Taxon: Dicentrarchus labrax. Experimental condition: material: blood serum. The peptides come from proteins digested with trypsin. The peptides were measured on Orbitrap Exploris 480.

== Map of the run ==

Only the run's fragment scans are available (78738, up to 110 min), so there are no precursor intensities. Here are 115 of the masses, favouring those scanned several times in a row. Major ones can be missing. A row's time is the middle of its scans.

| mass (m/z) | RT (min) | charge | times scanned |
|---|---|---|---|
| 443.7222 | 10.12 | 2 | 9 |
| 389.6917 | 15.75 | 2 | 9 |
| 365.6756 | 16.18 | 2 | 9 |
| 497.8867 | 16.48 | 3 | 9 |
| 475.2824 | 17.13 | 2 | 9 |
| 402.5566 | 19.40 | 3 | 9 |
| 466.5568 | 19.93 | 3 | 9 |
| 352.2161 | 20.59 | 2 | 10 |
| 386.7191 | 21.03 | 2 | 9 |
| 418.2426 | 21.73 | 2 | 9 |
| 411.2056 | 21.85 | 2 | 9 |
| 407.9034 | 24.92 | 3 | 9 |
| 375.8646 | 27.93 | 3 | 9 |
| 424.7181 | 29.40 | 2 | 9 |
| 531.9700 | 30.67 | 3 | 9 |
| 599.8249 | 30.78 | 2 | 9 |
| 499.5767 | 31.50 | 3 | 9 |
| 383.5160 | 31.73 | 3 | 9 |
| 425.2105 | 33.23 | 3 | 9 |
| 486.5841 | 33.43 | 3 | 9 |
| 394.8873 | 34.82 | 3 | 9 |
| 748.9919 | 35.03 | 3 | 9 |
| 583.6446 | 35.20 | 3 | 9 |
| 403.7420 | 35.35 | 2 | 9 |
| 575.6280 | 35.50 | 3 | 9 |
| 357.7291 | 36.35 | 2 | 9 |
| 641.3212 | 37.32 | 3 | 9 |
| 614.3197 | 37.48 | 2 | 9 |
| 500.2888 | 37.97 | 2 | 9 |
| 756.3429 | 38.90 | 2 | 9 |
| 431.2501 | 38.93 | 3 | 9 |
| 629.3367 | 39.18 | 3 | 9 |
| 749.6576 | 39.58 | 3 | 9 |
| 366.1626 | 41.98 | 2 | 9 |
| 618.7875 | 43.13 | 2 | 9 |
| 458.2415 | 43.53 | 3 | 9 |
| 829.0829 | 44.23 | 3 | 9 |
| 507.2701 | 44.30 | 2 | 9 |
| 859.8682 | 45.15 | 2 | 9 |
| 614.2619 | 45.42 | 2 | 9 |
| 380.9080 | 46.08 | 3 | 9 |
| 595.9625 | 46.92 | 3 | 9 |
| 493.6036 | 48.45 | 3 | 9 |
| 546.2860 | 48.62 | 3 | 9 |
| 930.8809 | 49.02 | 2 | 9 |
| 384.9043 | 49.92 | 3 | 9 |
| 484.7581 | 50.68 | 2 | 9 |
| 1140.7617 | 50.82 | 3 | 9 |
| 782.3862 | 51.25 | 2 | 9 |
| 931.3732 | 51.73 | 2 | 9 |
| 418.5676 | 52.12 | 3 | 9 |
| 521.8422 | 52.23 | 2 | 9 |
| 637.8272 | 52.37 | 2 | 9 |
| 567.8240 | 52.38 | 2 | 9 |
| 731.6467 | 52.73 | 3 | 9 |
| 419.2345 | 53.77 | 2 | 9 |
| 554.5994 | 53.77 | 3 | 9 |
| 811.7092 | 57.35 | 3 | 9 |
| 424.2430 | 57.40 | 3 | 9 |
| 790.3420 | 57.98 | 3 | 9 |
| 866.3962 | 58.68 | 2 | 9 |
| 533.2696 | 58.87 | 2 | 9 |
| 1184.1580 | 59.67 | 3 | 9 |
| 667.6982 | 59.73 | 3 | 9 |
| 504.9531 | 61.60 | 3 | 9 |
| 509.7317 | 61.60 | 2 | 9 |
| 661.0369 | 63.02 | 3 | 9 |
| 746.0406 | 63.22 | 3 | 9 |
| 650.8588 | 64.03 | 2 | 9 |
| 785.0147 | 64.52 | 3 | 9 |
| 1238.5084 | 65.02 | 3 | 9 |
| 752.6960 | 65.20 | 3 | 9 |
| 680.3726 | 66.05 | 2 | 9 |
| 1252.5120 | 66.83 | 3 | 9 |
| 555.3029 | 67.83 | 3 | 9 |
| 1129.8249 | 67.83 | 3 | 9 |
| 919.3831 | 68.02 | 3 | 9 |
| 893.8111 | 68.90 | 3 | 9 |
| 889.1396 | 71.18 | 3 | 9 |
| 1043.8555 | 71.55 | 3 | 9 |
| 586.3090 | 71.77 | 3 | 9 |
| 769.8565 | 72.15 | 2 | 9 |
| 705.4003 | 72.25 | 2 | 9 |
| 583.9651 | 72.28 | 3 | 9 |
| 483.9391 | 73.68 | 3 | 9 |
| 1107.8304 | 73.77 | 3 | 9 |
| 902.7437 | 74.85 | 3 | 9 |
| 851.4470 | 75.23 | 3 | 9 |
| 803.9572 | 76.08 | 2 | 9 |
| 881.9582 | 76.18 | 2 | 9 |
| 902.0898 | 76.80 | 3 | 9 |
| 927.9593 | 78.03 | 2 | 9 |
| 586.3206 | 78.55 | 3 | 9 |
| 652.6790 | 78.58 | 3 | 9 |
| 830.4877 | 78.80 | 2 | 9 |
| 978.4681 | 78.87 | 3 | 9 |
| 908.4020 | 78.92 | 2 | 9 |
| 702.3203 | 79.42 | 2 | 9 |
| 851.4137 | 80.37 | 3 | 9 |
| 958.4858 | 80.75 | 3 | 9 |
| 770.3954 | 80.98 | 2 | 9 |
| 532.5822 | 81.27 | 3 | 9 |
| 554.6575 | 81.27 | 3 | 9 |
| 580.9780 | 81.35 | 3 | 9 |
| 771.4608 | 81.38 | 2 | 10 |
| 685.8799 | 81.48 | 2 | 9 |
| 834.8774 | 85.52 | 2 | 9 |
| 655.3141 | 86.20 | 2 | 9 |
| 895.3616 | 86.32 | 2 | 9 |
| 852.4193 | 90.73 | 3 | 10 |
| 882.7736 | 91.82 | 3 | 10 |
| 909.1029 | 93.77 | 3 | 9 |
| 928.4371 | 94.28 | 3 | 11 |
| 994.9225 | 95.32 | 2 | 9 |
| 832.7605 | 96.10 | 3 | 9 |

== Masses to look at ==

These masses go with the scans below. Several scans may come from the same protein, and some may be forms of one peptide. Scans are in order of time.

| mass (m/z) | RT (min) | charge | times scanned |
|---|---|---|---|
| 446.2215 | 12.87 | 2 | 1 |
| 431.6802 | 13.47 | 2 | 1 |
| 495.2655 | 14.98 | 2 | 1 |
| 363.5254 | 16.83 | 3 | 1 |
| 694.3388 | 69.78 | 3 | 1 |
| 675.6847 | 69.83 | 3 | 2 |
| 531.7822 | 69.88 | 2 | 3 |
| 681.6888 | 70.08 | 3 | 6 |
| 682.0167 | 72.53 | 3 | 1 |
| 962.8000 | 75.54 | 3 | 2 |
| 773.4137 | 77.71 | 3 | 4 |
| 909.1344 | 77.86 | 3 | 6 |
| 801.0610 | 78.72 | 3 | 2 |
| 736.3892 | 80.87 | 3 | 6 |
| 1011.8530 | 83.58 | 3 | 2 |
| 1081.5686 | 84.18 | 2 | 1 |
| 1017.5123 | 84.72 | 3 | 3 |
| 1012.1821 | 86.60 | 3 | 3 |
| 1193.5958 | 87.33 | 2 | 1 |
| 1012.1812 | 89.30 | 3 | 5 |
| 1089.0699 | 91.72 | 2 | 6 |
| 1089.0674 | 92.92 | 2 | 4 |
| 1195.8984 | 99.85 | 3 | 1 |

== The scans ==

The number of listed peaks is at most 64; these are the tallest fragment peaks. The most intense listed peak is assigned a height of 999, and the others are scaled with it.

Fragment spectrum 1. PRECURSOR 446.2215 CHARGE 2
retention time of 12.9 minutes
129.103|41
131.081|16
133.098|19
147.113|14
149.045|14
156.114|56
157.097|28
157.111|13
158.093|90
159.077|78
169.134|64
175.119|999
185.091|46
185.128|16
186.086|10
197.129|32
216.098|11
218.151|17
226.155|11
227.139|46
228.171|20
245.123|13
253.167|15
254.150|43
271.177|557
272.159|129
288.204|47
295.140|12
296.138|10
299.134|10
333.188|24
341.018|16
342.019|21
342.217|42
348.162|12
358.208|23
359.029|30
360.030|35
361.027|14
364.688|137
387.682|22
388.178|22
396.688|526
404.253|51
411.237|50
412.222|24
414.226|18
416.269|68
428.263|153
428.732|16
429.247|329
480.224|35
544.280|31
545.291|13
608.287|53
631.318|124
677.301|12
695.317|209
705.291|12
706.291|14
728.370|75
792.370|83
What each peak is: 175.119 (y1 +R), 333.188 (y3 +SA), 480.224 (y4 +M[Oxidation]), 608.287 (y5 +Q), 695.317 (y6 +S), 348.162 (y6++), 792.370 (y7 +P), 396.688 (y7++), 197.129 (b2 +VP), 412.222 (b4 +SQ), 157.111 (y1-H2O), 158.093 (y1-NH3), 631.318 (y6-CH4SO), 677.301 (y6-H2O), 728.370 (y7-CH4SO), 364.688 (y7-CH4SO++), 387.682 (y7-H2O++), 388.178 (y7-NH3++), 169.134 (a2), 414.226 (parent-CH4SO++), 131.081 (internal SA-CO), 157.097 (internal PS-CO), 159.077 (internal SA), 185.091 (internal PS), 216.098 (internal SQ)
Putative IDs: {"VPSQM[Oxidation]SAR": "near certain"}
Source protein: Vitellogenin domain-containing protein (apobb.1, A0A8C4GX89)

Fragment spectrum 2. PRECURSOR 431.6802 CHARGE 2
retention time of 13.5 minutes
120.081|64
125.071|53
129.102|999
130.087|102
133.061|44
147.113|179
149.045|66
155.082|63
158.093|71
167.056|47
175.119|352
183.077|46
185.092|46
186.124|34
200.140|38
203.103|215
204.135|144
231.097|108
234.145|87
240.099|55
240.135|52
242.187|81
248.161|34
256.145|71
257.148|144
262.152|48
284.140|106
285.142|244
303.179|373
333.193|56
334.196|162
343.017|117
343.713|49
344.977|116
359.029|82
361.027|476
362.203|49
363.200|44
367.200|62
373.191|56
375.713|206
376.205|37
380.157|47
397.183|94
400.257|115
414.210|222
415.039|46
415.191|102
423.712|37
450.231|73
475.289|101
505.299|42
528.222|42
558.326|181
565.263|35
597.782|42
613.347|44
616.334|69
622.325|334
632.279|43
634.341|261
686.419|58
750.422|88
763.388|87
What each peak is: 175.119 (y1 +R), 262.152 (y2 +S), 363.200 (y3 +T), 450.231 (y4 +S), 565.263 (y5 +D), 183.077 (b2 +[Gln->pyro-Glu]-QA), 158.093 (y1-NH3), 155.082 (a2)
Putative IDs: {"[Gln->pyro-Glu]-QADDSTSR": "very likely"}
Source protein: Vitellogenin domain-containing protein (apobb.1, A0A8C4GX89)

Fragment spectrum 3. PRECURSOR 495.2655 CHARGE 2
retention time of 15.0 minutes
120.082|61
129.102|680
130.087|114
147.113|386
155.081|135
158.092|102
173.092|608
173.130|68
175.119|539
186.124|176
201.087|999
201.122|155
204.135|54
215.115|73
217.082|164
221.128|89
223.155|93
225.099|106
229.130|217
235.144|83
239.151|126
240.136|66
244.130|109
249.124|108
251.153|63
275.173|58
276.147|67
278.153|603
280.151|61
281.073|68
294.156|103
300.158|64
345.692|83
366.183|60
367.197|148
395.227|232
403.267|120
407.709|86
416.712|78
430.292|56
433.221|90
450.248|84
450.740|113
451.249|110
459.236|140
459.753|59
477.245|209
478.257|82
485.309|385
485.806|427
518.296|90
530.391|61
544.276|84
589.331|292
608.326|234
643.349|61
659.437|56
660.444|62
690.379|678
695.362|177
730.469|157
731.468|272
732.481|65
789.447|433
What each peak is: 147.113 (y1 +K), 275.173 (y2 +Q), 403.267 (y3 +K), 518.296 (y4 +D), 589.331 (y5 +A), 690.379 (y6 +T), 345.692 (y6++), 789.447 (y7 +V), 395.227 (y7++), 459.753 (y8++ +E), 201.087 (b2 +AE), 300.158 (b3 +V), 129.102 (y1-H2O), 130.087 (y1-NH3), 450.740 (y8-H2O++), 173.092 (a2)
Putative IDs: {"AEVTADKQK": "near certain"}
Source protein: Vitellogenin domain-containing protein (apobb.1, A0A8C4GX89)

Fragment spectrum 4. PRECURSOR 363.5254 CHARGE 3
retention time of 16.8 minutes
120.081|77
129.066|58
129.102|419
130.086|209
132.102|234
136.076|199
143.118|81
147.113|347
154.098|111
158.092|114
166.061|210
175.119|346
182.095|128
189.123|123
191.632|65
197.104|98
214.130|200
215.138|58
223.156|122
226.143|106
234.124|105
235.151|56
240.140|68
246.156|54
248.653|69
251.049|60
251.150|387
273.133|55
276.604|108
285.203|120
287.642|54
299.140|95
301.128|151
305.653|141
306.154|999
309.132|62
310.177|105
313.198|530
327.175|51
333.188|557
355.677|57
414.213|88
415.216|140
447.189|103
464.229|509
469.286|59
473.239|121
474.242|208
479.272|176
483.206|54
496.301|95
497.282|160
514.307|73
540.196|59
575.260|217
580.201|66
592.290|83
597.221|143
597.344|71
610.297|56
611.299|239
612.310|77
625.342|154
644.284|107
What each peak is: 175.119 (y1 +R), 246.156 (y2 +A), 333.188 (y3 +S), 464.229 (y4 +M), 592.290 (y5 +Q), 214.130 (b2 +GR), 313.198 (b3 +V), 497.282 (b5 +PS), 625.342 (b6 +Q), 158.092 (y1-NH3), 575.260 (y5-NH3), 287.642 (y5-H2O++), 197.104 (b2-NH3), 479.272 (b5-H2O), 240.140 (b5-H2O++), 285.203 (a3), 469.286 (a5), 597.344 (a6)
Putative IDs: {"GRVPSQMSAR": "near certain"}
Source protein: Vitellogenin domain-containing protein (apobb.1, A0A8C4GX89)

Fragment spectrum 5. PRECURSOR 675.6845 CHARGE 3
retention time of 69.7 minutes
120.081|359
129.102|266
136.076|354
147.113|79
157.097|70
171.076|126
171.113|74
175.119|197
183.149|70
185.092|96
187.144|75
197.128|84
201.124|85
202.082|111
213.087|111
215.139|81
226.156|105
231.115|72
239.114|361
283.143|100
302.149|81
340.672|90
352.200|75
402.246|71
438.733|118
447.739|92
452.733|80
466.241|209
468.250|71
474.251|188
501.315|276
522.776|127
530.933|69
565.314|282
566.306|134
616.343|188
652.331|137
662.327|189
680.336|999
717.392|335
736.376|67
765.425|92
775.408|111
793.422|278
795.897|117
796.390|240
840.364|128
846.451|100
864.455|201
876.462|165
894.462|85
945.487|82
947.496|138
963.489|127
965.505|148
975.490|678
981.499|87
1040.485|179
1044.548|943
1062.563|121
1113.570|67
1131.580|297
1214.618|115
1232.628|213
What each peak is: 175.119 (y1 +R), 402.246 (y3 +NL), 501.315 (y4 +V), 616.343 (y5 +D), 717.392 (y6 +T), 864.455 (y7 +F), 947.496 (y8 +T[Dehydrated]), 474.251 (y8++), 1044.548 (y9 +P), 522.776 (y9++), 1131.580 (y10 +S), 1232.628 (y11 +T), 239.114 (b2 +HT), 352.200 (b3 +L), 466.241 (b4 +N), 565.314 (b5 +V), 680.336 (b6 +D), 340.672 (b6++), 793.422 (b7 +I), 894.462 (b8 +T), 447.739 (b8++), 981.499 (b9 +S), 846.451 (y7-H2O), 1113.570 (y10-H2O), 1214.618 (y11-H2O), 662.327 (b6-H2O), 775.408 (b7-H2O), 876.462 (b8-H2O), 438.733 (b8-H2O++), 963.489 (b9-H2O), 765.425 (a7), 157.097 (internal SP-CO), 185.092 (internal SP), 187.144 (internal TL-CO), 197.128 (internal TL-H2O), 215.139 (internal TL), 231.115 (internal T[Dehydrated]F), 120.081 (F immonium)
Putative IDs: {"HTLNVDITSPT[Dehydrated]FTDVNLR": "very likely"}
Source protein: Vitellogenin domain-containing protein (apobb.1, A0A8C4GX89)

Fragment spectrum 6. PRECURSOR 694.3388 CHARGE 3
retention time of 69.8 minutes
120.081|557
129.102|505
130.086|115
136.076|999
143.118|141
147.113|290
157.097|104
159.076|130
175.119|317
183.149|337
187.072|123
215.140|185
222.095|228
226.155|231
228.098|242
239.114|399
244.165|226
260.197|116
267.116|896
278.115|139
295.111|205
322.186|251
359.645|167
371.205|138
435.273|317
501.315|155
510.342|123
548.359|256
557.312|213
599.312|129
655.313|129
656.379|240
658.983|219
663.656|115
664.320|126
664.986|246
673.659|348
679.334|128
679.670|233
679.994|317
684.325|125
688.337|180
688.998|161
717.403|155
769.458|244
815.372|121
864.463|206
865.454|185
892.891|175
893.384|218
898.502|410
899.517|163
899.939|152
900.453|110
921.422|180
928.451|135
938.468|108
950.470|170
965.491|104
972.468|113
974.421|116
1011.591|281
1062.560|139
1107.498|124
Relative to scan 5, the neutral mass is about 55.96 Da heavier. The peaks in common include scan 5's b2, y1, y4, y6 and y7.
What each peak is: 175.119 (y1 +R), 501.315 (y4 +VNL), 717.403 (y6 +TD), 864.463 (y7 +F), 965.491 (y8 +T), 1062.560 (y9 +P), 972.468 (y17++), 239.114 (b2 +HT), 359.645 (b6++), 599.312 (y5-NH3), 688.337 (parent-H2O+++), 120.081 (F immonium)
Putative IDs: {"HTLNVDITSPTFTDVNLR with a potassium ion in place of a proton (+37.956 Da); the site is not settled": "very likely"}
Source protein: Vitellogenin domain-containing protein (apobb.1, A0A8C4GX89)

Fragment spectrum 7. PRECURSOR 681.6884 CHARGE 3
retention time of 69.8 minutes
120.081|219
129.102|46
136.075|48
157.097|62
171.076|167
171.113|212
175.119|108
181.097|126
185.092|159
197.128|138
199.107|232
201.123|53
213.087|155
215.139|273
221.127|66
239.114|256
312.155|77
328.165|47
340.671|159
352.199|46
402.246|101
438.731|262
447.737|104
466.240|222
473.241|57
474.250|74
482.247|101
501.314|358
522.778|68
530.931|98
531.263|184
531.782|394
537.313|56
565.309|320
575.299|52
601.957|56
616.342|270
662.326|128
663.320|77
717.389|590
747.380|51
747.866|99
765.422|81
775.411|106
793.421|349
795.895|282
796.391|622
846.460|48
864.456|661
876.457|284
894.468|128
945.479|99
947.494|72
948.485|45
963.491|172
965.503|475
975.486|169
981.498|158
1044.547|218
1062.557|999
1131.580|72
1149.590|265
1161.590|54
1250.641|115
Against scan 5, the neutral mass is about 18.01 Da heavier. Recurring here: scan 5's b8++, b9, y1, y3, y4, y5, y6 and y7. Moved by the same mass, divided by the ion's charge: that scan's y8 to 965.503, y9 to 1062.557, y9++ to 531.782, y10 to 1149.590, y11 to 1250.641.
What each peak is: 175.119 (y1 +R), 402.246 (y3 +NL), 501.314 (y4 +V), 616.342 (y5 +D), 717.389 (y6 +T), 864.456 (y7 +F), 965.503 (y8 +T), 1062.557 (y9 +P), 531.782 (y9++), 1149.590 (y10 +S), 575.299 (y10++), 1250.641 (y11 +T), 239.114 (b2 +HT), 352.199 (b3 +L), 466.240 (b4 +N), 565.309 (b5 +V), 340.671 (b6++ +D), 793.421 (b7 +I), 894.468 (b8 +T), 447.737 (b8++), 981.498 (b9 +S), 947.494 (y8-H2O), 948.485 (y8-NH3), 474.250 (y8-H2O++), 1044.547 (y9-H2O), 522.778 (y9-H2O++), 1131.580 (y10-H2O), 662.326 (b6-H2O), 775.411 (b7-H2O), 876.457 (b8-H2O), 438.731 (b8-H2O++), 963.491 (b9-H2O), 482.247 (b9-H2O++), 531.263 (b10-NH3++), 1161.590 (b11-H2O), 537.313 (a5), 765.422 (a7), 157.097 (internal SP-CO), 171.113 (internal PT-CO), 181.097 (internal PT-H2O), 185.092 (internal SP), 197.128 (internal TL-H2O), 199.107 (internal PT), 215.139 (internal TL), 120.081 (F immonium)
Putative IDs: {"HTLNVDITSPTFTDVNLR": "near certain"}
Source protein: Vitellogenin domain-containing protein (apobb.1, A0A8C4GX89)

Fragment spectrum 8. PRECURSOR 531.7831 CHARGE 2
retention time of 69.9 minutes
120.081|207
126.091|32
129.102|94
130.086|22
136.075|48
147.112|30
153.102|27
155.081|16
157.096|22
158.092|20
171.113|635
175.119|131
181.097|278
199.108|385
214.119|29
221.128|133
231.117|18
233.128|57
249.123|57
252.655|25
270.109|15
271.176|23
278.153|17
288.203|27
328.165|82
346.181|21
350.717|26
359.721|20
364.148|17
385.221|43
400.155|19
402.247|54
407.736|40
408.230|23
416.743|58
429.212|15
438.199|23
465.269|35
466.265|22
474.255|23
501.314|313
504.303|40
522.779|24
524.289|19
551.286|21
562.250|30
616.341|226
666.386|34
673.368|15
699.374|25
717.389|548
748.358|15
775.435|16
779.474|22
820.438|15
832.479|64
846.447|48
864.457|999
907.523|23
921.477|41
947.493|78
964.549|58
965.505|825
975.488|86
Relative to scan 7, the neutral mass is about 980.49 Da lighter. Recurring here: scan 7's y1, y3, y4, y5, y6, y7 and y8.
What each peak is: 175.119 (y1 +R), 288.203 (y2 +L), 402.247 (y3 +N), 501.314 (y4 +V), 616.341 (y5 +D), 717.389 (y6 +T), 864.457 (y7 +F), 965.505 (y8 +T), 199.108 (b2 +PT), 562.250 (b5 +FTD), 158.092 (y1-NH3), 271.176 (y2-NH3), 385.221 (y3-NH3), 699.374 (y6-H2O), 846.447 (y7-H2O), 947.493 (y8-H2O), 474.255 (y8-H2O++), 181.097 (b2-H2O), 328.165 (b3-H2O), 429.212 (b4-H2O), 171.113 (a2), 522.779 (parent-H2O++), 214.119 (internal VN), 221.128 (internal TF-CO), 249.123 (internal TF), 364.148 (internal FTD), 120.081 (F immonium)
Putative IDs: {"PTFTDVNLR": "near certain"}
Source protein: Vitellogenin domain-containing protein (apobb.1, A0A8C4GX89)

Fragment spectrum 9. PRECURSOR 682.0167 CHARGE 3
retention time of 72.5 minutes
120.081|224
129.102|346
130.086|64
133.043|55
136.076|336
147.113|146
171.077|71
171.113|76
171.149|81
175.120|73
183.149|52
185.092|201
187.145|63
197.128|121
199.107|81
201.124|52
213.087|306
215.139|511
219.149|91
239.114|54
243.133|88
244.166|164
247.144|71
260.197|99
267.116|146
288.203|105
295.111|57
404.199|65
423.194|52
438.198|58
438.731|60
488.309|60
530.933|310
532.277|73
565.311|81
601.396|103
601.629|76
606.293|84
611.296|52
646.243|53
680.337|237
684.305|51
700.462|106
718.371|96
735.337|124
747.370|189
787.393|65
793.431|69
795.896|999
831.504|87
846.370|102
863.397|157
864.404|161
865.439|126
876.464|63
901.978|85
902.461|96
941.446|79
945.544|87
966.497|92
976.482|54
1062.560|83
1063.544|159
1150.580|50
Relative to scan 7, the neutral mass is about 0.98 Da heavier. Recurring here: scan 7's b2, b5, b7 and y1. Shifted by that mass, divided by the ion's charge: that scan's y6 to 718.371, y7 to 865.439, y8 to 966.497, y9 to 1063.544, y9++ to 532.277.
What each peak is: 175.120 (y1 +R), 288.203 (y2 +L), 718.371 (y6), 865.439 (y7 +F), 966.497 (y8 +T), 1063.544 (y9 +P), 532.277 (y9++), 1150.580 (y10 +S), 239.114 (b2 +HT), 565.311 (b5 +LNV), 680.337 (b6 +D), 793.431 (b7 +I), 876.464 (b8-H2O), 438.731 (b8-H2O++), 120.081 (F immonium)
Putative IDs: {"HTLNVDITSPTFTDVN[Deamidated]LR": "very likely"}
Source protein: Vitellogenin domain-containing protein (apobb.1, A0A8C4GX89)

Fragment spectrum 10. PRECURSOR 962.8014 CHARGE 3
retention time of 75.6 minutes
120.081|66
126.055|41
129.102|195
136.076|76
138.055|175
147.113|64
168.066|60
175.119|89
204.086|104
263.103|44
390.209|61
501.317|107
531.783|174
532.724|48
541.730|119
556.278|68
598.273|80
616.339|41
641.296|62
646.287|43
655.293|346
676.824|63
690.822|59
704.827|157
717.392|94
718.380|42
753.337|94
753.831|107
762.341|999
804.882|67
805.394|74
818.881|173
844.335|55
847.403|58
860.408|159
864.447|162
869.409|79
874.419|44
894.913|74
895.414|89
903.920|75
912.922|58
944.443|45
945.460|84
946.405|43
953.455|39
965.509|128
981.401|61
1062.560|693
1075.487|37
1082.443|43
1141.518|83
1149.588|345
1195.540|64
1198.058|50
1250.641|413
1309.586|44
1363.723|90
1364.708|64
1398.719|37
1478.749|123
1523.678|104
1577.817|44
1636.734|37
Against scan 7, this peptide measures about 843.34 Da heavier. The peaks in common include scan 7's y5, y6, y7, y8, y9, y9++, y10 and y11. Moved by the same mass, divided by the ion's charge: scan 7's b2 to 1082.443 (b10 here), b3 to 1195.540 (b11 here), b4 to 1309.586 (b12 here), b6++ to 762.341 (b14++ here), b8++ to 869.409 (b16++ here).
What each peak is: 175.119 (y1 +R), 501.317 (y4 +VNL), 616.339 (y5 +D), 717.392 (y6 +T), 864.447 (y7 +F), 965.509 (y8 +T), 1062.560 (y9 +P), 531.783 (y9++), 1149.588 (y10 +S), 1250.641 (y11 +T), 1363.723 (y12 +I), 1478.749 (y13 +D), 1577.817 (y14 +V), 844.335 (b8), 981.401 (b9 +H), 1082.443 (b10 +T), 541.730 (b10++), 1195.540 (b11 +L), 598.273 (b11++), 1309.586 (b12 +N), 655.293 (b12++), 704.827 (b13++ +V), 1523.678 (b14 +D), 762.341 (b14++), 818.881 (b15++ +I), 869.409 (b16++ +T), 912.922 (b17++ +S), 532.724 (b10-H2O++), 646.287 (b12-H2O++), 753.337 (b14-H2O++), 753.831 (b14-NH3++), 860.408 (b16-H2O++), 903.920 (b17-H2O++), 120.081 (F immonium)
Putative IDs: {"[Gln->pyro-Glu]-QADDSTSRHTLNVDITSPTFTDVNLR": "near certain"}
Source protein: Vitellogenin domain-containing protein (apobb.1, A0A8C4GX89)

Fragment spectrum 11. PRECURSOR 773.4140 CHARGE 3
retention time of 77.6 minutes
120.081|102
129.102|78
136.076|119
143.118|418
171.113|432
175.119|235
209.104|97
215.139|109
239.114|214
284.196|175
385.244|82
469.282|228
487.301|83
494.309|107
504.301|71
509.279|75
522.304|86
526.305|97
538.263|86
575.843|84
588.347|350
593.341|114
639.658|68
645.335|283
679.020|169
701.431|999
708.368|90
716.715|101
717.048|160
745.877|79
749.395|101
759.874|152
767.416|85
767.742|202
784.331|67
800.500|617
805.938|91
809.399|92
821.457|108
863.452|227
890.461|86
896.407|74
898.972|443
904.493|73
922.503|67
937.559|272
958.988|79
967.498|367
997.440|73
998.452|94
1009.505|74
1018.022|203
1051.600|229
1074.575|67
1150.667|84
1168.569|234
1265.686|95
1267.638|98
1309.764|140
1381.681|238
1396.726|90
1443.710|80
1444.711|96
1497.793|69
What each peak is: 175.119 (y1 +R), 487.301 (y4 +QAL), 588.347 (y5 +T), 701.431 (y6 +I), 800.500 (y7 +V), 937.559 (y8 +H), 469.282 (y8++), 1051.600 (y9 +N), 526.305 (y9++), 1150.667 (y10 +V), 575.843 (y10++), 1265.686 (y11 +D), 1396.726 (y12 +M), 1497.793 (y13 +T), 749.395 (y13++), 805.938 (y14++ +L), 863.452 (y15++ +D), 898.972 (y16++ +A), 967.498 (y17++ +H), 1018.022 (y18++ +T), 679.020 (y18+++), 1074.575 (y19++ +L), 716.715 (y19+++), 171.113 (b2 +AV), 284.196 (b3 +L), 385.244 (b4 +T), 522.304 (b5 +H), 593.341 (b6 +A), 708.368 (b7 +D), 821.457 (b8 +L), 922.503 (b9 +T), 1168.569 (b11 +MD), 1267.638 (b12 +V), 1381.681 (b13 +N), 759.874 (b14++ +H), 809.399 (b15++ +V), 890.461 (y16-NH3++), 958.988 (y17-NH3++), 1009.505 (y18-NH3++), 904.493 (b9-H2O), 143.118 (a2), 494.309 (a5), 767.416 (parent-H2O+++), 767.742 (parent-NH3+++), 209.104 (internal HA), 215.139 (internal LT), 239.114 (internal TH), 717.048 (y19+++ isotope)
Putative IDs: {"AVLTHADLTMDVNHVITQALR": "near certain"}
Source protein: Vitellogenin domain-containing protein (apobb.1, A0A8C4GX89)

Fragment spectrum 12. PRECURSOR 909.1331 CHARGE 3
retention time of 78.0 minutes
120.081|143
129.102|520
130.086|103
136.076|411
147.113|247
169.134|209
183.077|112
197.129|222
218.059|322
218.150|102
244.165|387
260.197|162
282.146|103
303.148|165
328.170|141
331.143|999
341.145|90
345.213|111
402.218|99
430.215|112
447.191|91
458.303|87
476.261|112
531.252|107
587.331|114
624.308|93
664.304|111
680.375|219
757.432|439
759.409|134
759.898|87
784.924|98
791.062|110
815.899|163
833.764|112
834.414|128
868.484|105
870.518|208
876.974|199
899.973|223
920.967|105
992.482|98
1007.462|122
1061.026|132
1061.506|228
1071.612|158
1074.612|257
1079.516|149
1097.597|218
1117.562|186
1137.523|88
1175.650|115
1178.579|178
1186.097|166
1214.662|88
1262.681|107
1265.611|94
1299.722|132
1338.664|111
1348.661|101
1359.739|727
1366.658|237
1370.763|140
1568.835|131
What each peak is: 587.331 (y5), 757.432 (y7 +GL), 870.518 (y8 +L), 1074.612 (y10 +GF), 1175.650 (y11 +T), 1262.681 (y12 +S), 1359.739 (y13 +P), 680.375 (y13++), 664.304 (b6), 834.414 (b8 +GI), 992.482 (b10 +SA), 1079.516 (b11 +S), 1178.579 (b12 +V), 1265.611 (b13 +S), 1366.658 (b14 +T), 1061.506 (b11-H2O), 531.252 (b11-H2O++), 624.308 (b13-H2O++), 1348.661 (b14-H2O), 1061.026 (b22-H2O++), 1338.664 (a14), 120.081 (F immonium), 136.076 (Y immonium)
Putative IDs: {"YTAGRDGISASVSTPSTGFLGLQLNGR": "near certain"}
Source protein: Vitellogenin domain-containing protein (apobb.1, A0A8C4GX89)

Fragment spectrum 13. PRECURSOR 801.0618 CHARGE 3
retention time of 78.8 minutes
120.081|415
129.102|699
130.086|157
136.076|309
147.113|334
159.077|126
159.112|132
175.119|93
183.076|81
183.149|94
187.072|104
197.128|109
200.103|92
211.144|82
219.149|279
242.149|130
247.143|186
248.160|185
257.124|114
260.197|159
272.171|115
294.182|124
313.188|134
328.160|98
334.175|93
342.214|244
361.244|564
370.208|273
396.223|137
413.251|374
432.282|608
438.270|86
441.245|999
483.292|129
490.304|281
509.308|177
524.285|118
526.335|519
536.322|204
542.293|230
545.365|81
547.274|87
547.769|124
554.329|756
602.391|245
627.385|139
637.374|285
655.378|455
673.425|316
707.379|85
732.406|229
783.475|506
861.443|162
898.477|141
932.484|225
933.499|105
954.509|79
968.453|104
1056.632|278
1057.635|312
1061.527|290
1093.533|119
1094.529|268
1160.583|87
What each peak is: 147.113 (y1 +K), 294.182 (y2 +F), 197.128 (y3++ +V), 490.304 (y4 +P), 732.406 (y7 +GNA), 861.443 (y8 +E), 932.484 (y9 +A), 1061.527 (y10 +E), 1160.583 (y11 +V), 247.143 (b2 +FV), 334.175 (b3 +S), 707.379 (b6 +PLY), 129.102 (y1-H2O), 130.086 (y1-NH3), 219.149 (a2), 120.081 (F immonium), 136.076 (Y immonium)
Putative IDs: {"FVSPLYTTNM[Oxidation]AVEAEGNAPVFK": "near certain"}
Source protein: Vitellogenin domain-containing protein (apobb.1, A0A8C4GX89)

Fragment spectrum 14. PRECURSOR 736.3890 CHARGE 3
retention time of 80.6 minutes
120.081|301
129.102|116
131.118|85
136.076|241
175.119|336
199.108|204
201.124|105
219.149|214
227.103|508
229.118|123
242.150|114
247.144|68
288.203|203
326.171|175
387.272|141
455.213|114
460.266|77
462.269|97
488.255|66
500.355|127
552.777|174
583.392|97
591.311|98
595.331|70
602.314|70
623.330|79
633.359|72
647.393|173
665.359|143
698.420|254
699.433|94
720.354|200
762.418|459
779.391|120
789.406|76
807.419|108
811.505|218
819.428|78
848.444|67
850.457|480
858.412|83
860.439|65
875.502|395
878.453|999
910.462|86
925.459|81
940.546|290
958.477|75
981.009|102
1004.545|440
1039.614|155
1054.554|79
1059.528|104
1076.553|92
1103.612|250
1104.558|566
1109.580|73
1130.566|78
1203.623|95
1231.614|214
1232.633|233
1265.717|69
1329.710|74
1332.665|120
What each peak is: 175.119 (y1 +R), 288.203 (y2 +I), 387.272 (y3 +V), 500.355 (y4 +L), 647.393 (y5 +M[Oxidation]), 762.418 (y6 +D), 875.502 (y7 +L), 1004.545 (y8 +E), 1103.612 (y9 +V), 1329.710 (y11 +PE), 665.359 (y11++), 981.009 (y17++), 1054.554 (y18++ +F), 247.144 (b2 +VF), 460.266 (b4 +GR), 623.330 (b5 +Y), 807.419 (b7 +PS), 878.453 (b8 +A), 488.255 (b9++ +P), 1104.558 (b10 +E), 552.777 (b10++), 1203.623 (b11 +V), 602.314 (b11++), 1332.665 (b12 +E), 583.392 (y5-CH4SO), 698.420 (y6-CH4SO), 811.505 (y7-CH4SO), 940.546 (y8-CH4SO), 1039.614 (y9-CH4SO), 1265.717 (y11-CH4SO), 633.359 (y11-CH4SO++), 789.406 (b7-H2O), 860.439 (b8-H2O), 958.477 (b9-NH3), 219.149 (a2), 595.331 (a5), 850.457 (a8), 1076.553 (a10), 199.108 (internal PE-CO), 201.124 (internal EV-CO), 227.103 (internal PE), 229.118 (internal EV), 326.171 (internal PEV), 455.213 (internal PEVE), 120.081 (F immonium), 136.076 (Y immonium)
Putative IDs: {"VFGRYPSAPEVELDM[Oxidation]LVIR": "near certain"}
Source protein: Vitellogenin domain-containing protein (apobb.1, A0A8C4GX89)

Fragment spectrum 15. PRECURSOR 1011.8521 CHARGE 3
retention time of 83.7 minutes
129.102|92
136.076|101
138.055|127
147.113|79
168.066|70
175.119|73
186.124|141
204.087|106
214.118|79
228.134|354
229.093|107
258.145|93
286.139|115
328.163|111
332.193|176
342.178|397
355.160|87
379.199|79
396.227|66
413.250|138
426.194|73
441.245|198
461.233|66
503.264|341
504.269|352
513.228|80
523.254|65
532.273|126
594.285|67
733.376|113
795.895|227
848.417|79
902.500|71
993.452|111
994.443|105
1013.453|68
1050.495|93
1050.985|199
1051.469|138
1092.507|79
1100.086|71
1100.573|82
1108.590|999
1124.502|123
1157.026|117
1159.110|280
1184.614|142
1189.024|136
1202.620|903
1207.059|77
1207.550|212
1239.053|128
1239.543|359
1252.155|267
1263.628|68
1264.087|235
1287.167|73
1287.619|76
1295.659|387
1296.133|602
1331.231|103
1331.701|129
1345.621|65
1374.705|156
What each peak is: 175.119 (y1 +R), 1202.620 (y11), 1108.590 (y21++), 1159.110 (y22++ +T), 1252.155 (y24++ +VS), 1295.659 (y25++ +S), 1374.705 (y27++ +SA), 286.139 (b3 +DGI), 1100.086 (y21-NH3++), 1287.167 (y25-NH3++), 355.160 (b4-H2O), 426.194 (b5-H2O), 513.228 (b6-H2O), 258.145 (a3)
Putative IDs: {"DGISASVSTPSTGFLGLQLNGRVPSQMSAR": "toss-up"}
Source protein: Vitellogenin domain-containing protein (apobb.1, A0A8C4GX89), if the peptide is right
Another precursor seems to contribute: LNNVLTEM[Oxidation]GMTDMFGDRADLSGIAEGQK, 3+, precursor 1010.47. Ions: 147.113 (y1), 228.134 (b2), 332.193 (y3), 342.178 (b3), 441.245 (b4), 461.233 (y4), 532.273 (y5)

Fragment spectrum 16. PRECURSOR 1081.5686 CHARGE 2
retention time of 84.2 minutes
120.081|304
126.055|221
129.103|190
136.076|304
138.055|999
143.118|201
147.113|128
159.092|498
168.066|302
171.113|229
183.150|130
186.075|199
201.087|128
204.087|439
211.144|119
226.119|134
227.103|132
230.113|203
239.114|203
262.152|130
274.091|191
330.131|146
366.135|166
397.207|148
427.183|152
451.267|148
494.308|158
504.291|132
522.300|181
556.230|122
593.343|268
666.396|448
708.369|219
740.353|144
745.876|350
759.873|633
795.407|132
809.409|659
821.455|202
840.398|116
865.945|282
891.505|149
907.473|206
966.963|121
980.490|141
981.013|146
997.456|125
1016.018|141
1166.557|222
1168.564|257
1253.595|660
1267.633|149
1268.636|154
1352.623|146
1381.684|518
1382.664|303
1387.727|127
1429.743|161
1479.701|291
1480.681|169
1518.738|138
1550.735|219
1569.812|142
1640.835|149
Against scan 11, this peptide measures about 156.10 Da lighter. Recurring here: that scan's b6, b7, b8, b11, b12, b13, b14++ and b15++.
What each peak is: 1569.812 (y14), 1640.835 (y15 +A), 171.113 (b2 +AV), 522.300 (b5 +LTH), 593.343 (b6 +A), 708.369 (b7 +D), 821.455 (b8 +L), 1168.564 (b11 +TMD), 1267.633 (b12 +V), 1381.684 (b13 +N), 1518.738 (b14 +H), 759.873 (b14++), 809.409 (b15++ +V), 865.945 (b16++ +I), 980.490 (b18++ +TQ), 1016.018 (b19++ +A), 504.291 (b5-H2O), 907.473 (b17-H2O++), 143.118 (a2), 494.308 (a5), 451.267 (internal VLTH), 1268.636 (b12 isotope)
Putative IDs: {"AVLTHADLTMDVNHVITQAL": "near certain"}
Source protein: Vitellogenin domain-containing protein (apobb.1, A0A8C4GX89)

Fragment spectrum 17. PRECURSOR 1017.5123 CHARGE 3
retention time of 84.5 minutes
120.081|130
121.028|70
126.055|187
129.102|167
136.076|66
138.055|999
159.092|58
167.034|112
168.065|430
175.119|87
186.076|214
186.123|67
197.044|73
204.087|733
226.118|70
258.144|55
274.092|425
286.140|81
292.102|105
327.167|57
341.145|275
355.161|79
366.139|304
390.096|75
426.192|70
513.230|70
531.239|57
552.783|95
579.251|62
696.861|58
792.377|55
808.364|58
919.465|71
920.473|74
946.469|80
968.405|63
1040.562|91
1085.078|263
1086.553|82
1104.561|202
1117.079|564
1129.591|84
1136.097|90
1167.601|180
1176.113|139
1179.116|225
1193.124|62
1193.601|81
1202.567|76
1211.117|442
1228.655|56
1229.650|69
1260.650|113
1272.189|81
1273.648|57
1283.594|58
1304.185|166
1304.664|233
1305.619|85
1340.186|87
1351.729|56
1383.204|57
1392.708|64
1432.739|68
What each peak is: 175.119 (y1 +R), 792.377 (y7), 1104.561 (y10 +GRV), 552.783 (y10++), 1117.079 (y21++), 1167.601 (y22++ +T), 1211.117 (y23++ +S), 1260.650 (y24++ +V), 1383.204 (y27++ +SAS), 286.140 (b3 +DGI), 531.239 (b6 +SAS), 1040.562 (y10-CH4SO), 1086.553 (y10-H2O), 1202.567 (y11-NH3), 1085.078 (y21-CH4SO++), 1179.116 (y23-CH4SO++), 1228.655 (y24-CH4SO++), 355.161 (b4-H2O), 513.230 (b6-H2O), 258.144 (a3), 120.081 (F immonium)
Putative IDs: {"DGISASVSTPSTGFLGLQLN[Deamidated]GRVPSQM[Oxidation]SAR": "very likely"}
Source protein: Vitellogenin domain-containing protein (apobb.1, A0A8C4GX89)

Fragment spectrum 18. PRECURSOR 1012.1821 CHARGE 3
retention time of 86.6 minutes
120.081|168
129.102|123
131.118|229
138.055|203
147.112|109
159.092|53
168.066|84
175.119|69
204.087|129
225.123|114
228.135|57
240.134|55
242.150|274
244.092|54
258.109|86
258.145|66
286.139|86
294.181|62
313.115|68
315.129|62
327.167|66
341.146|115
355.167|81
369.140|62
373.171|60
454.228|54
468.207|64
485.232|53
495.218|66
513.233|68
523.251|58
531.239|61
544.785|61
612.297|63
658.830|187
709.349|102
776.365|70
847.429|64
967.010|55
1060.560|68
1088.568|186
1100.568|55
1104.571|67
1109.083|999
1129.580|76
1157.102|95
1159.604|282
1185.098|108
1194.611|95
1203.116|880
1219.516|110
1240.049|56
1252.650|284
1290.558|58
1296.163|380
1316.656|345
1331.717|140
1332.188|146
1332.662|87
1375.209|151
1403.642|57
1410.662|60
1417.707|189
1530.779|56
Relative to scan 17, this peptide measures about 15.99 Da lighter. The peaks in common include that scan's b3, b6 and y1. Shifted by that mass, divided by the ion's charge: that scan's y10 to 1088.568, y10++ to 544.785, y21++ to 1109.083, y22++ to 1159.604, y23++ to 1203.116.
What each peak is: 175.119 (y1 +R), 776.365 (y7), 1088.568 (y10 +GRV), 544.785 (y10++), 1316.656 (y12 +LN[Deamidated]), 658.830 (y12++), 1060.560 (y20++), 1109.083 (y21++ +P), 1159.604 (y22++ +T), 1203.116 (y23++ +S), 1252.650 (y24++ +V), 1296.163 (y25++ +S), 1375.209 (y27++ +SA), 286.139 (b3 +DGI), 373.171 (b4 +S), 531.239 (b6 +AS), 1100.568 (y21-NH3++), 1194.611 (y23-NH3++), 355.167 (b4-H2O), 513.233 (b6-H2O), 612.297 (b7-H2O), 258.145 (a3), 242.150 (internal LQ), 120.081 (F immonium)
Putative IDs: {"DGISASVSTPSTGFLGLQLN[Deamidated]GRVPSQMSAR": "very likely"}
Source protein: Vitellogenin domain-containing protein (apobb.1, A0A8C4GX89)

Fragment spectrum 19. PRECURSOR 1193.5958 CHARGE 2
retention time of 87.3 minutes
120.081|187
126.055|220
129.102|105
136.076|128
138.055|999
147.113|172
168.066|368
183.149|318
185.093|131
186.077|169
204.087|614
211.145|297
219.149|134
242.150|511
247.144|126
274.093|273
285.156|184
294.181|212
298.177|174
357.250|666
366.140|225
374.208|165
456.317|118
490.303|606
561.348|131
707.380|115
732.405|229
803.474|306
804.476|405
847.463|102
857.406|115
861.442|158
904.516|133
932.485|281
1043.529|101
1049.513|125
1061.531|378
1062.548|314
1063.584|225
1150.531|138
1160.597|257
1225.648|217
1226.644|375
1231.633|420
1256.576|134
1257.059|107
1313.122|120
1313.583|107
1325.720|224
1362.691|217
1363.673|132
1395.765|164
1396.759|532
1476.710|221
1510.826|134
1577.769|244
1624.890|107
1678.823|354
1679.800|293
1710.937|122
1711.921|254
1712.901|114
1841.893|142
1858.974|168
What each peak is: 147.113 (y1 +K), 294.181 (y2 +F), 490.303 (y4 +PV), 561.348 (y5 +A), 732.405 (y7 +GN), 861.442 (y8 +E), 932.485 (y9 +A), 1061.531 (y10 +E), 1160.597 (y11 +V), 1231.633 (y12 +A), 1362.691 (y13 +M), 1476.710 (y14 +N), 1577.769 (y15 +T), 1678.823 (y16 +T), 1841.893 (y17 +Y), 247.144 (b2 +FV), 707.380 (b6), 129.102 (y1-H2O), 1043.529 (y10-H2O), 219.149 (a2), 298.177 (internal SPL), 374.208 (internal PLY), 120.081 (F immonium), 136.076 (Y immonium)
Putative IDs: {"FVSPLYTTNMAVEAEGNAPVFK with an M+1 precursor": "near certain"}
Source protein: Vitellogenin domain-containing protein (apobb.1, A0A8C4GX89)

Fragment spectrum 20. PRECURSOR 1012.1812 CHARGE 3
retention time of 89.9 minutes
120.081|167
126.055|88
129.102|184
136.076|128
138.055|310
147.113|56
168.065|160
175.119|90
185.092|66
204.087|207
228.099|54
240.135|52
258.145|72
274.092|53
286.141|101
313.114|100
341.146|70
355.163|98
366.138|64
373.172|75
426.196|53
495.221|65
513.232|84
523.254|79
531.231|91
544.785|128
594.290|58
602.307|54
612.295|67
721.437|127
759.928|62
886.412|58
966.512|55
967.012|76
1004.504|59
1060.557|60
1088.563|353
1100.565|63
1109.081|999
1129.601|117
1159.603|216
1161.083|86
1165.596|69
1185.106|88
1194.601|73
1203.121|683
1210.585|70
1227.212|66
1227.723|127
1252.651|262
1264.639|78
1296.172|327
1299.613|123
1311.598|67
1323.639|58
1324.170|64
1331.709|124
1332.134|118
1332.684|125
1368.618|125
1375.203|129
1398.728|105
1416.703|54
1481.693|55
The same precursor as scan 18, but 3 min later. The peaks in common include scan 18's y10++, y20++, y21++, y22++, y23++, y24++, y25++ and y27++.
What each peak is: 175.119 (y1 +R), 1088.563 (y10), 544.785 (y10++), 602.307 (y11++ +N[Deamidated]), 966.512 (y18++), 1060.557 (y20++ +ST), 1109.081 (y21++ +P), 1159.603 (y22++ +T), 1203.121 (y23++ +S), 1252.651 (y24++ +V), 1296.172 (y25++ +S), 1375.203 (y27++ +SA), 286.141 (b3 +DGI), 373.172 (b4 +S), 1100.565 (y21-NH3++), 1194.601 (y23-NH3++), 355.163 (b4-H2O), 426.196 (b5-H2O), 513.232 (b6-H2O), 612.295 (b7-H2O), 258.145 (a3), 185.092 (internal PS), 120.081 (F immonium), 967.012 (y18++ isotope)
Putative IDs: {"DGISASVSTPSTGFLGLQLN[Deamidated]GRVPSQMSAR": "very likely"}
Source protein: Vitellogenin domain-containing protein (apobb.1, A0A8C4GX89)

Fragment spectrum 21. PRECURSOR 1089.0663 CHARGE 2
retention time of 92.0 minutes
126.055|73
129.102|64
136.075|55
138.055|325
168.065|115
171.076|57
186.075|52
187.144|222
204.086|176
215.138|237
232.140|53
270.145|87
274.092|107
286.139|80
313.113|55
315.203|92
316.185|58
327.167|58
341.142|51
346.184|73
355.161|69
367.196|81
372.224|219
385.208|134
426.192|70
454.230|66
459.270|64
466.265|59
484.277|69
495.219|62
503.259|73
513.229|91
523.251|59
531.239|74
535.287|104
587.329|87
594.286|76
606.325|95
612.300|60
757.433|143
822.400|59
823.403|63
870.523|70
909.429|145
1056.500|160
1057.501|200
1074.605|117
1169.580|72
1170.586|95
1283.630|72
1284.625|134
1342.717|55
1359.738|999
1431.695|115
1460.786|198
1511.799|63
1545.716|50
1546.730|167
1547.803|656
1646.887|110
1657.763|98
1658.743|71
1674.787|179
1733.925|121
Compared with scan 12, the neutral mass is about 548.26 Da lighter. Recurring here: that scan's y5, y7, y8, y10 and y13.
What each peak is: 232.140 (y2 +GR), 346.184 (y3 +N), 459.270 (y4 +L), 587.329 (y5 +Q), 757.433 (y7 +GL), 870.523 (y8 +L), 1074.605 (y10 +GF), 1359.738 (y13 +PST), 1460.786 (y14 +T), 1547.803 (y15 +S), 1646.887 (y16 +V), 1733.925 (y17 +S), 286.139 (b3 +DGI), 531.239 (b6 +SAS), 1342.717 (y13-NH3), 355.161 (b4-H2O), 513.229 (b6-H2O), 612.300 (b7-H2O), 385.208 (internal VSTP)
Putative IDs: {"DGISASVSTPSTGFLGLQLNGR": "near certain"}
Source protein: Vitellogenin domain-containing protein (apobb.1, A0A8C4GX89)
Another precursor seems to contribute: TLTSVQDFNLFSSEAYGPAK, 2+, precursor 1088.03. Ions: 215.138 (b2), 315.203 (y3), 316.185 (b3), 372.224 (y4), 535.287 (y5), 606.325 (y6), 822.400 (y8), 909.429 (y9), 1056.500 (y10), 1169.580 (y11), 1283.630 (y12), 1545.716 (y14)

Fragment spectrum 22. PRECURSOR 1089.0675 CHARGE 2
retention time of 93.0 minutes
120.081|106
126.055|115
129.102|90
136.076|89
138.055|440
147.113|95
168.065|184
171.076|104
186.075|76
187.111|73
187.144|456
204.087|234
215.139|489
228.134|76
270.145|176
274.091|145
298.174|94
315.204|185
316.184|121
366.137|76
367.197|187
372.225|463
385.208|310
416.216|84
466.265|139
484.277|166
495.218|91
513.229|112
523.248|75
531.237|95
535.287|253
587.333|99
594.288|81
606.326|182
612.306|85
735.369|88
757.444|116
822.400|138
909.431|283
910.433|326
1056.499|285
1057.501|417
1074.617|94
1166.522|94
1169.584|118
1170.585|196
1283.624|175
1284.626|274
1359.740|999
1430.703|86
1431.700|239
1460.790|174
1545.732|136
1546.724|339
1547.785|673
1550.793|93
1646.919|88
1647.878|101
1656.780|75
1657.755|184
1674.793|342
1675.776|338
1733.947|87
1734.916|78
The same precursor as scan 21. Recurring here: scan 21's b6, y5, y7, y10, y13, y14, y16 and y17.
What each peak is: 587.333 (y5), 757.444 (y7 +GL), 1074.617 (y10 +GFL), 1359.740 (y13 +PST), 1460.790 (y14 +T), 1646.919 (y16 +VS), 1733.947 (y17 +S), 531.237 (b6), 513.229 (b6-H2O), 612.306 (b7-H2O), 120.081 (F immonium)
Putative IDs: {"DGISASVSTPSTGFLGLQLNGR": "very likely"}
Source protein: Vitellogenin domain-containing protein (apobb.1, A0A8C4GX89)
Another precursor seems to contribute: TLTSVQDFNLFSSEAYGPAK, 2+, precursor 1088.03. Ions: 147.113 (y1), 315.204 (y3), 372.225 (y4), 1430.703 (y13), 1545.732 (y14)

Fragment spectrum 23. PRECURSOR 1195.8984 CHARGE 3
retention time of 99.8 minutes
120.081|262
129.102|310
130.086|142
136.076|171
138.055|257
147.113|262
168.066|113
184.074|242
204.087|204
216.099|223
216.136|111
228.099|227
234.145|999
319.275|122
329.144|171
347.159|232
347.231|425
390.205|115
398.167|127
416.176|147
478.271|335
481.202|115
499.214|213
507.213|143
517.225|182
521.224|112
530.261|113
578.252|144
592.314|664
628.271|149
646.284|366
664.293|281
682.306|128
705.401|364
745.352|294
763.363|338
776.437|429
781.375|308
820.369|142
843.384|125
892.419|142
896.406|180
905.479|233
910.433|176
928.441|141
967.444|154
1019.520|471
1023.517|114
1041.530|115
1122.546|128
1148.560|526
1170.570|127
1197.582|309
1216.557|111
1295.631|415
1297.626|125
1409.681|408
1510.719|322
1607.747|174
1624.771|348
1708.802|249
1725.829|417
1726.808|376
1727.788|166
What each peak is: 147.113 (y1 +K), 234.145 (y2 +S), 347.231 (y3 +I), 478.271 (y4 +M), 592.314 (y5 +N), 705.401 (y6 +L), 776.437 (y7 +A), 905.479 (y8 +E), 1019.520 (y9 +N), 1148.560 (y10 +E), 1295.631 (y11 +F), 1409.681 (y12 +N), 1510.719 (y13 +T), 1624.771 (y14 +N), 1725.829 (y15 +T), 347.159 (b4), 682.306 (b7 +STF), 781.375 (b8 +V), 928.441 (b9 +F), 1041.530 (b10 +L), 1170.570 (b11 +E), 129.102 (y1-H2O), 130.086 (y1-NH3), 216.136 (y2-H2O), 1607.747 (y14-NH3), 1708.802 (y15-NH3), 228.099 (b3-H2O), 329.144 (b4-H2O), 416.176 (b5-H2O), 517.225 (b6-H2O), 664.293 (b7-H2O), 763.363 (b8-H2O), 910.433 (b9-H2O), 1023.517 (b10-H2O), 216.099 (internal TN), 390.205 (internal FLE), 507.213 (internal YDLD), 521.224 (internal LEYD), 120.081 (F immonium), 136.076 (Y immonium)
Putative IDs: {"SSATSTFVFLEYDLDALTNTNFENEALNMISK": "near certain"}
Source protein: Vitellogenin domain-containing protein (apobb.1, A0A8C4GX89)

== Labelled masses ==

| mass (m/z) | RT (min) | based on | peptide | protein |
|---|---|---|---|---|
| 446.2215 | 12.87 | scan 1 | VPSQM[Oxidation]SAR | apobb.1 |
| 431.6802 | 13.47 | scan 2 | [Gln->pyro-Glu]-QADDSTSR | apobb.1 |
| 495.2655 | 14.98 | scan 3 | AEVTADKQK | apobb.1 |
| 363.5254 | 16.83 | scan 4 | GRVPSQMSAR | apobb.1 |
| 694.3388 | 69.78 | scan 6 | HTLNVDITSPTFTDVNLR with a potassium ion in place of a proton (+37.956 Da) (unlocalised) | apobb.1 |
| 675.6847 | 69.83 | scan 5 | HTLNVDITSPT[Dehydrated]FTDVNLR | apobb.1 |
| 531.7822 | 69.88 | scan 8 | PTFTDVNLR | apobb.1 |
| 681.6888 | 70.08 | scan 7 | HTLNVDITSPTFTDVNLR | apobb.1 |
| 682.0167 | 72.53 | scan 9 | HTLNVDITSPTFTDVN[Deamidated]LR | apobb.1 |
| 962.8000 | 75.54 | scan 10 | [Gln->pyro-Glu]-QADDSTSRHTLNVDITSPTFTDVNLR | apobb.1 |
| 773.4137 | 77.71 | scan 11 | AVLTHADLTMDVNHVITQALR | apobb.1 |
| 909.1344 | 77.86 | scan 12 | YTAGRDGISASVSTPSTGFLGLQLNGR | apobb.1 |
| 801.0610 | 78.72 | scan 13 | FVSPLYTTNM[Oxidation]AVEAEGNAPVFK | apobb.1 |
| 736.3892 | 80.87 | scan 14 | VFGRYPSAPEVELDM[Oxidation]LVIR | apobb.1 |
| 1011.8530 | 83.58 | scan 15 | DGISASVSTPSTGFLGLQLNGRVPSQMSAR (uncertain) | apobb.1, if the peptide is right |
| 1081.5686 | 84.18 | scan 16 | AVLTHADLTMDVNHVITQAL | apobb.1 |
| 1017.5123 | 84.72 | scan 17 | DGISASVSTPSTGFLGLQLN[Deamidated]GRVPSQM[Oxidation]SAR | apobb.1 |
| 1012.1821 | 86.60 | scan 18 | DGISASVSTPSTGFLGLQLN[Deamidated]GRVPSQMSAR | apobb.1 |
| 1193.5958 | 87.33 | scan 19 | FVSPLYTTNMAVEAEGNAPVFK with an M+1 precursor | apobb.1 |
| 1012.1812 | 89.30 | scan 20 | DGISASVSTPSTGFLGLQLN[Deamidated]GRVPSQMSAR | apobb.1 |
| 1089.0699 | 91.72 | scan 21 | DGISASVSTPSTGFLGLQLNGR | apobb.1 |
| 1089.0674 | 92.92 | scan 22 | DGISASVSTPSTGFLGLQLNGR | apobb.1 |
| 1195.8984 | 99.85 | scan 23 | SSATSTFVFLEYDLDALTNTNFENEALNMISK | apobb.1 |

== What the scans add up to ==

- Scans 1, 2, 3, 4, 5, 6, 7, 8, 9, 10, 11, 12, 13, 14, 16, 17, 18, 19, 20, 21, 22 and 23: 15 peptides of Vitellogenin domain-containing protein (apobb.1, A0A8C4GX89). These scans cover residues 3313-3321, 3328-3349, 3354-3406 and 3410-3489 of its 3807 residues. Scan 15 may belong here too.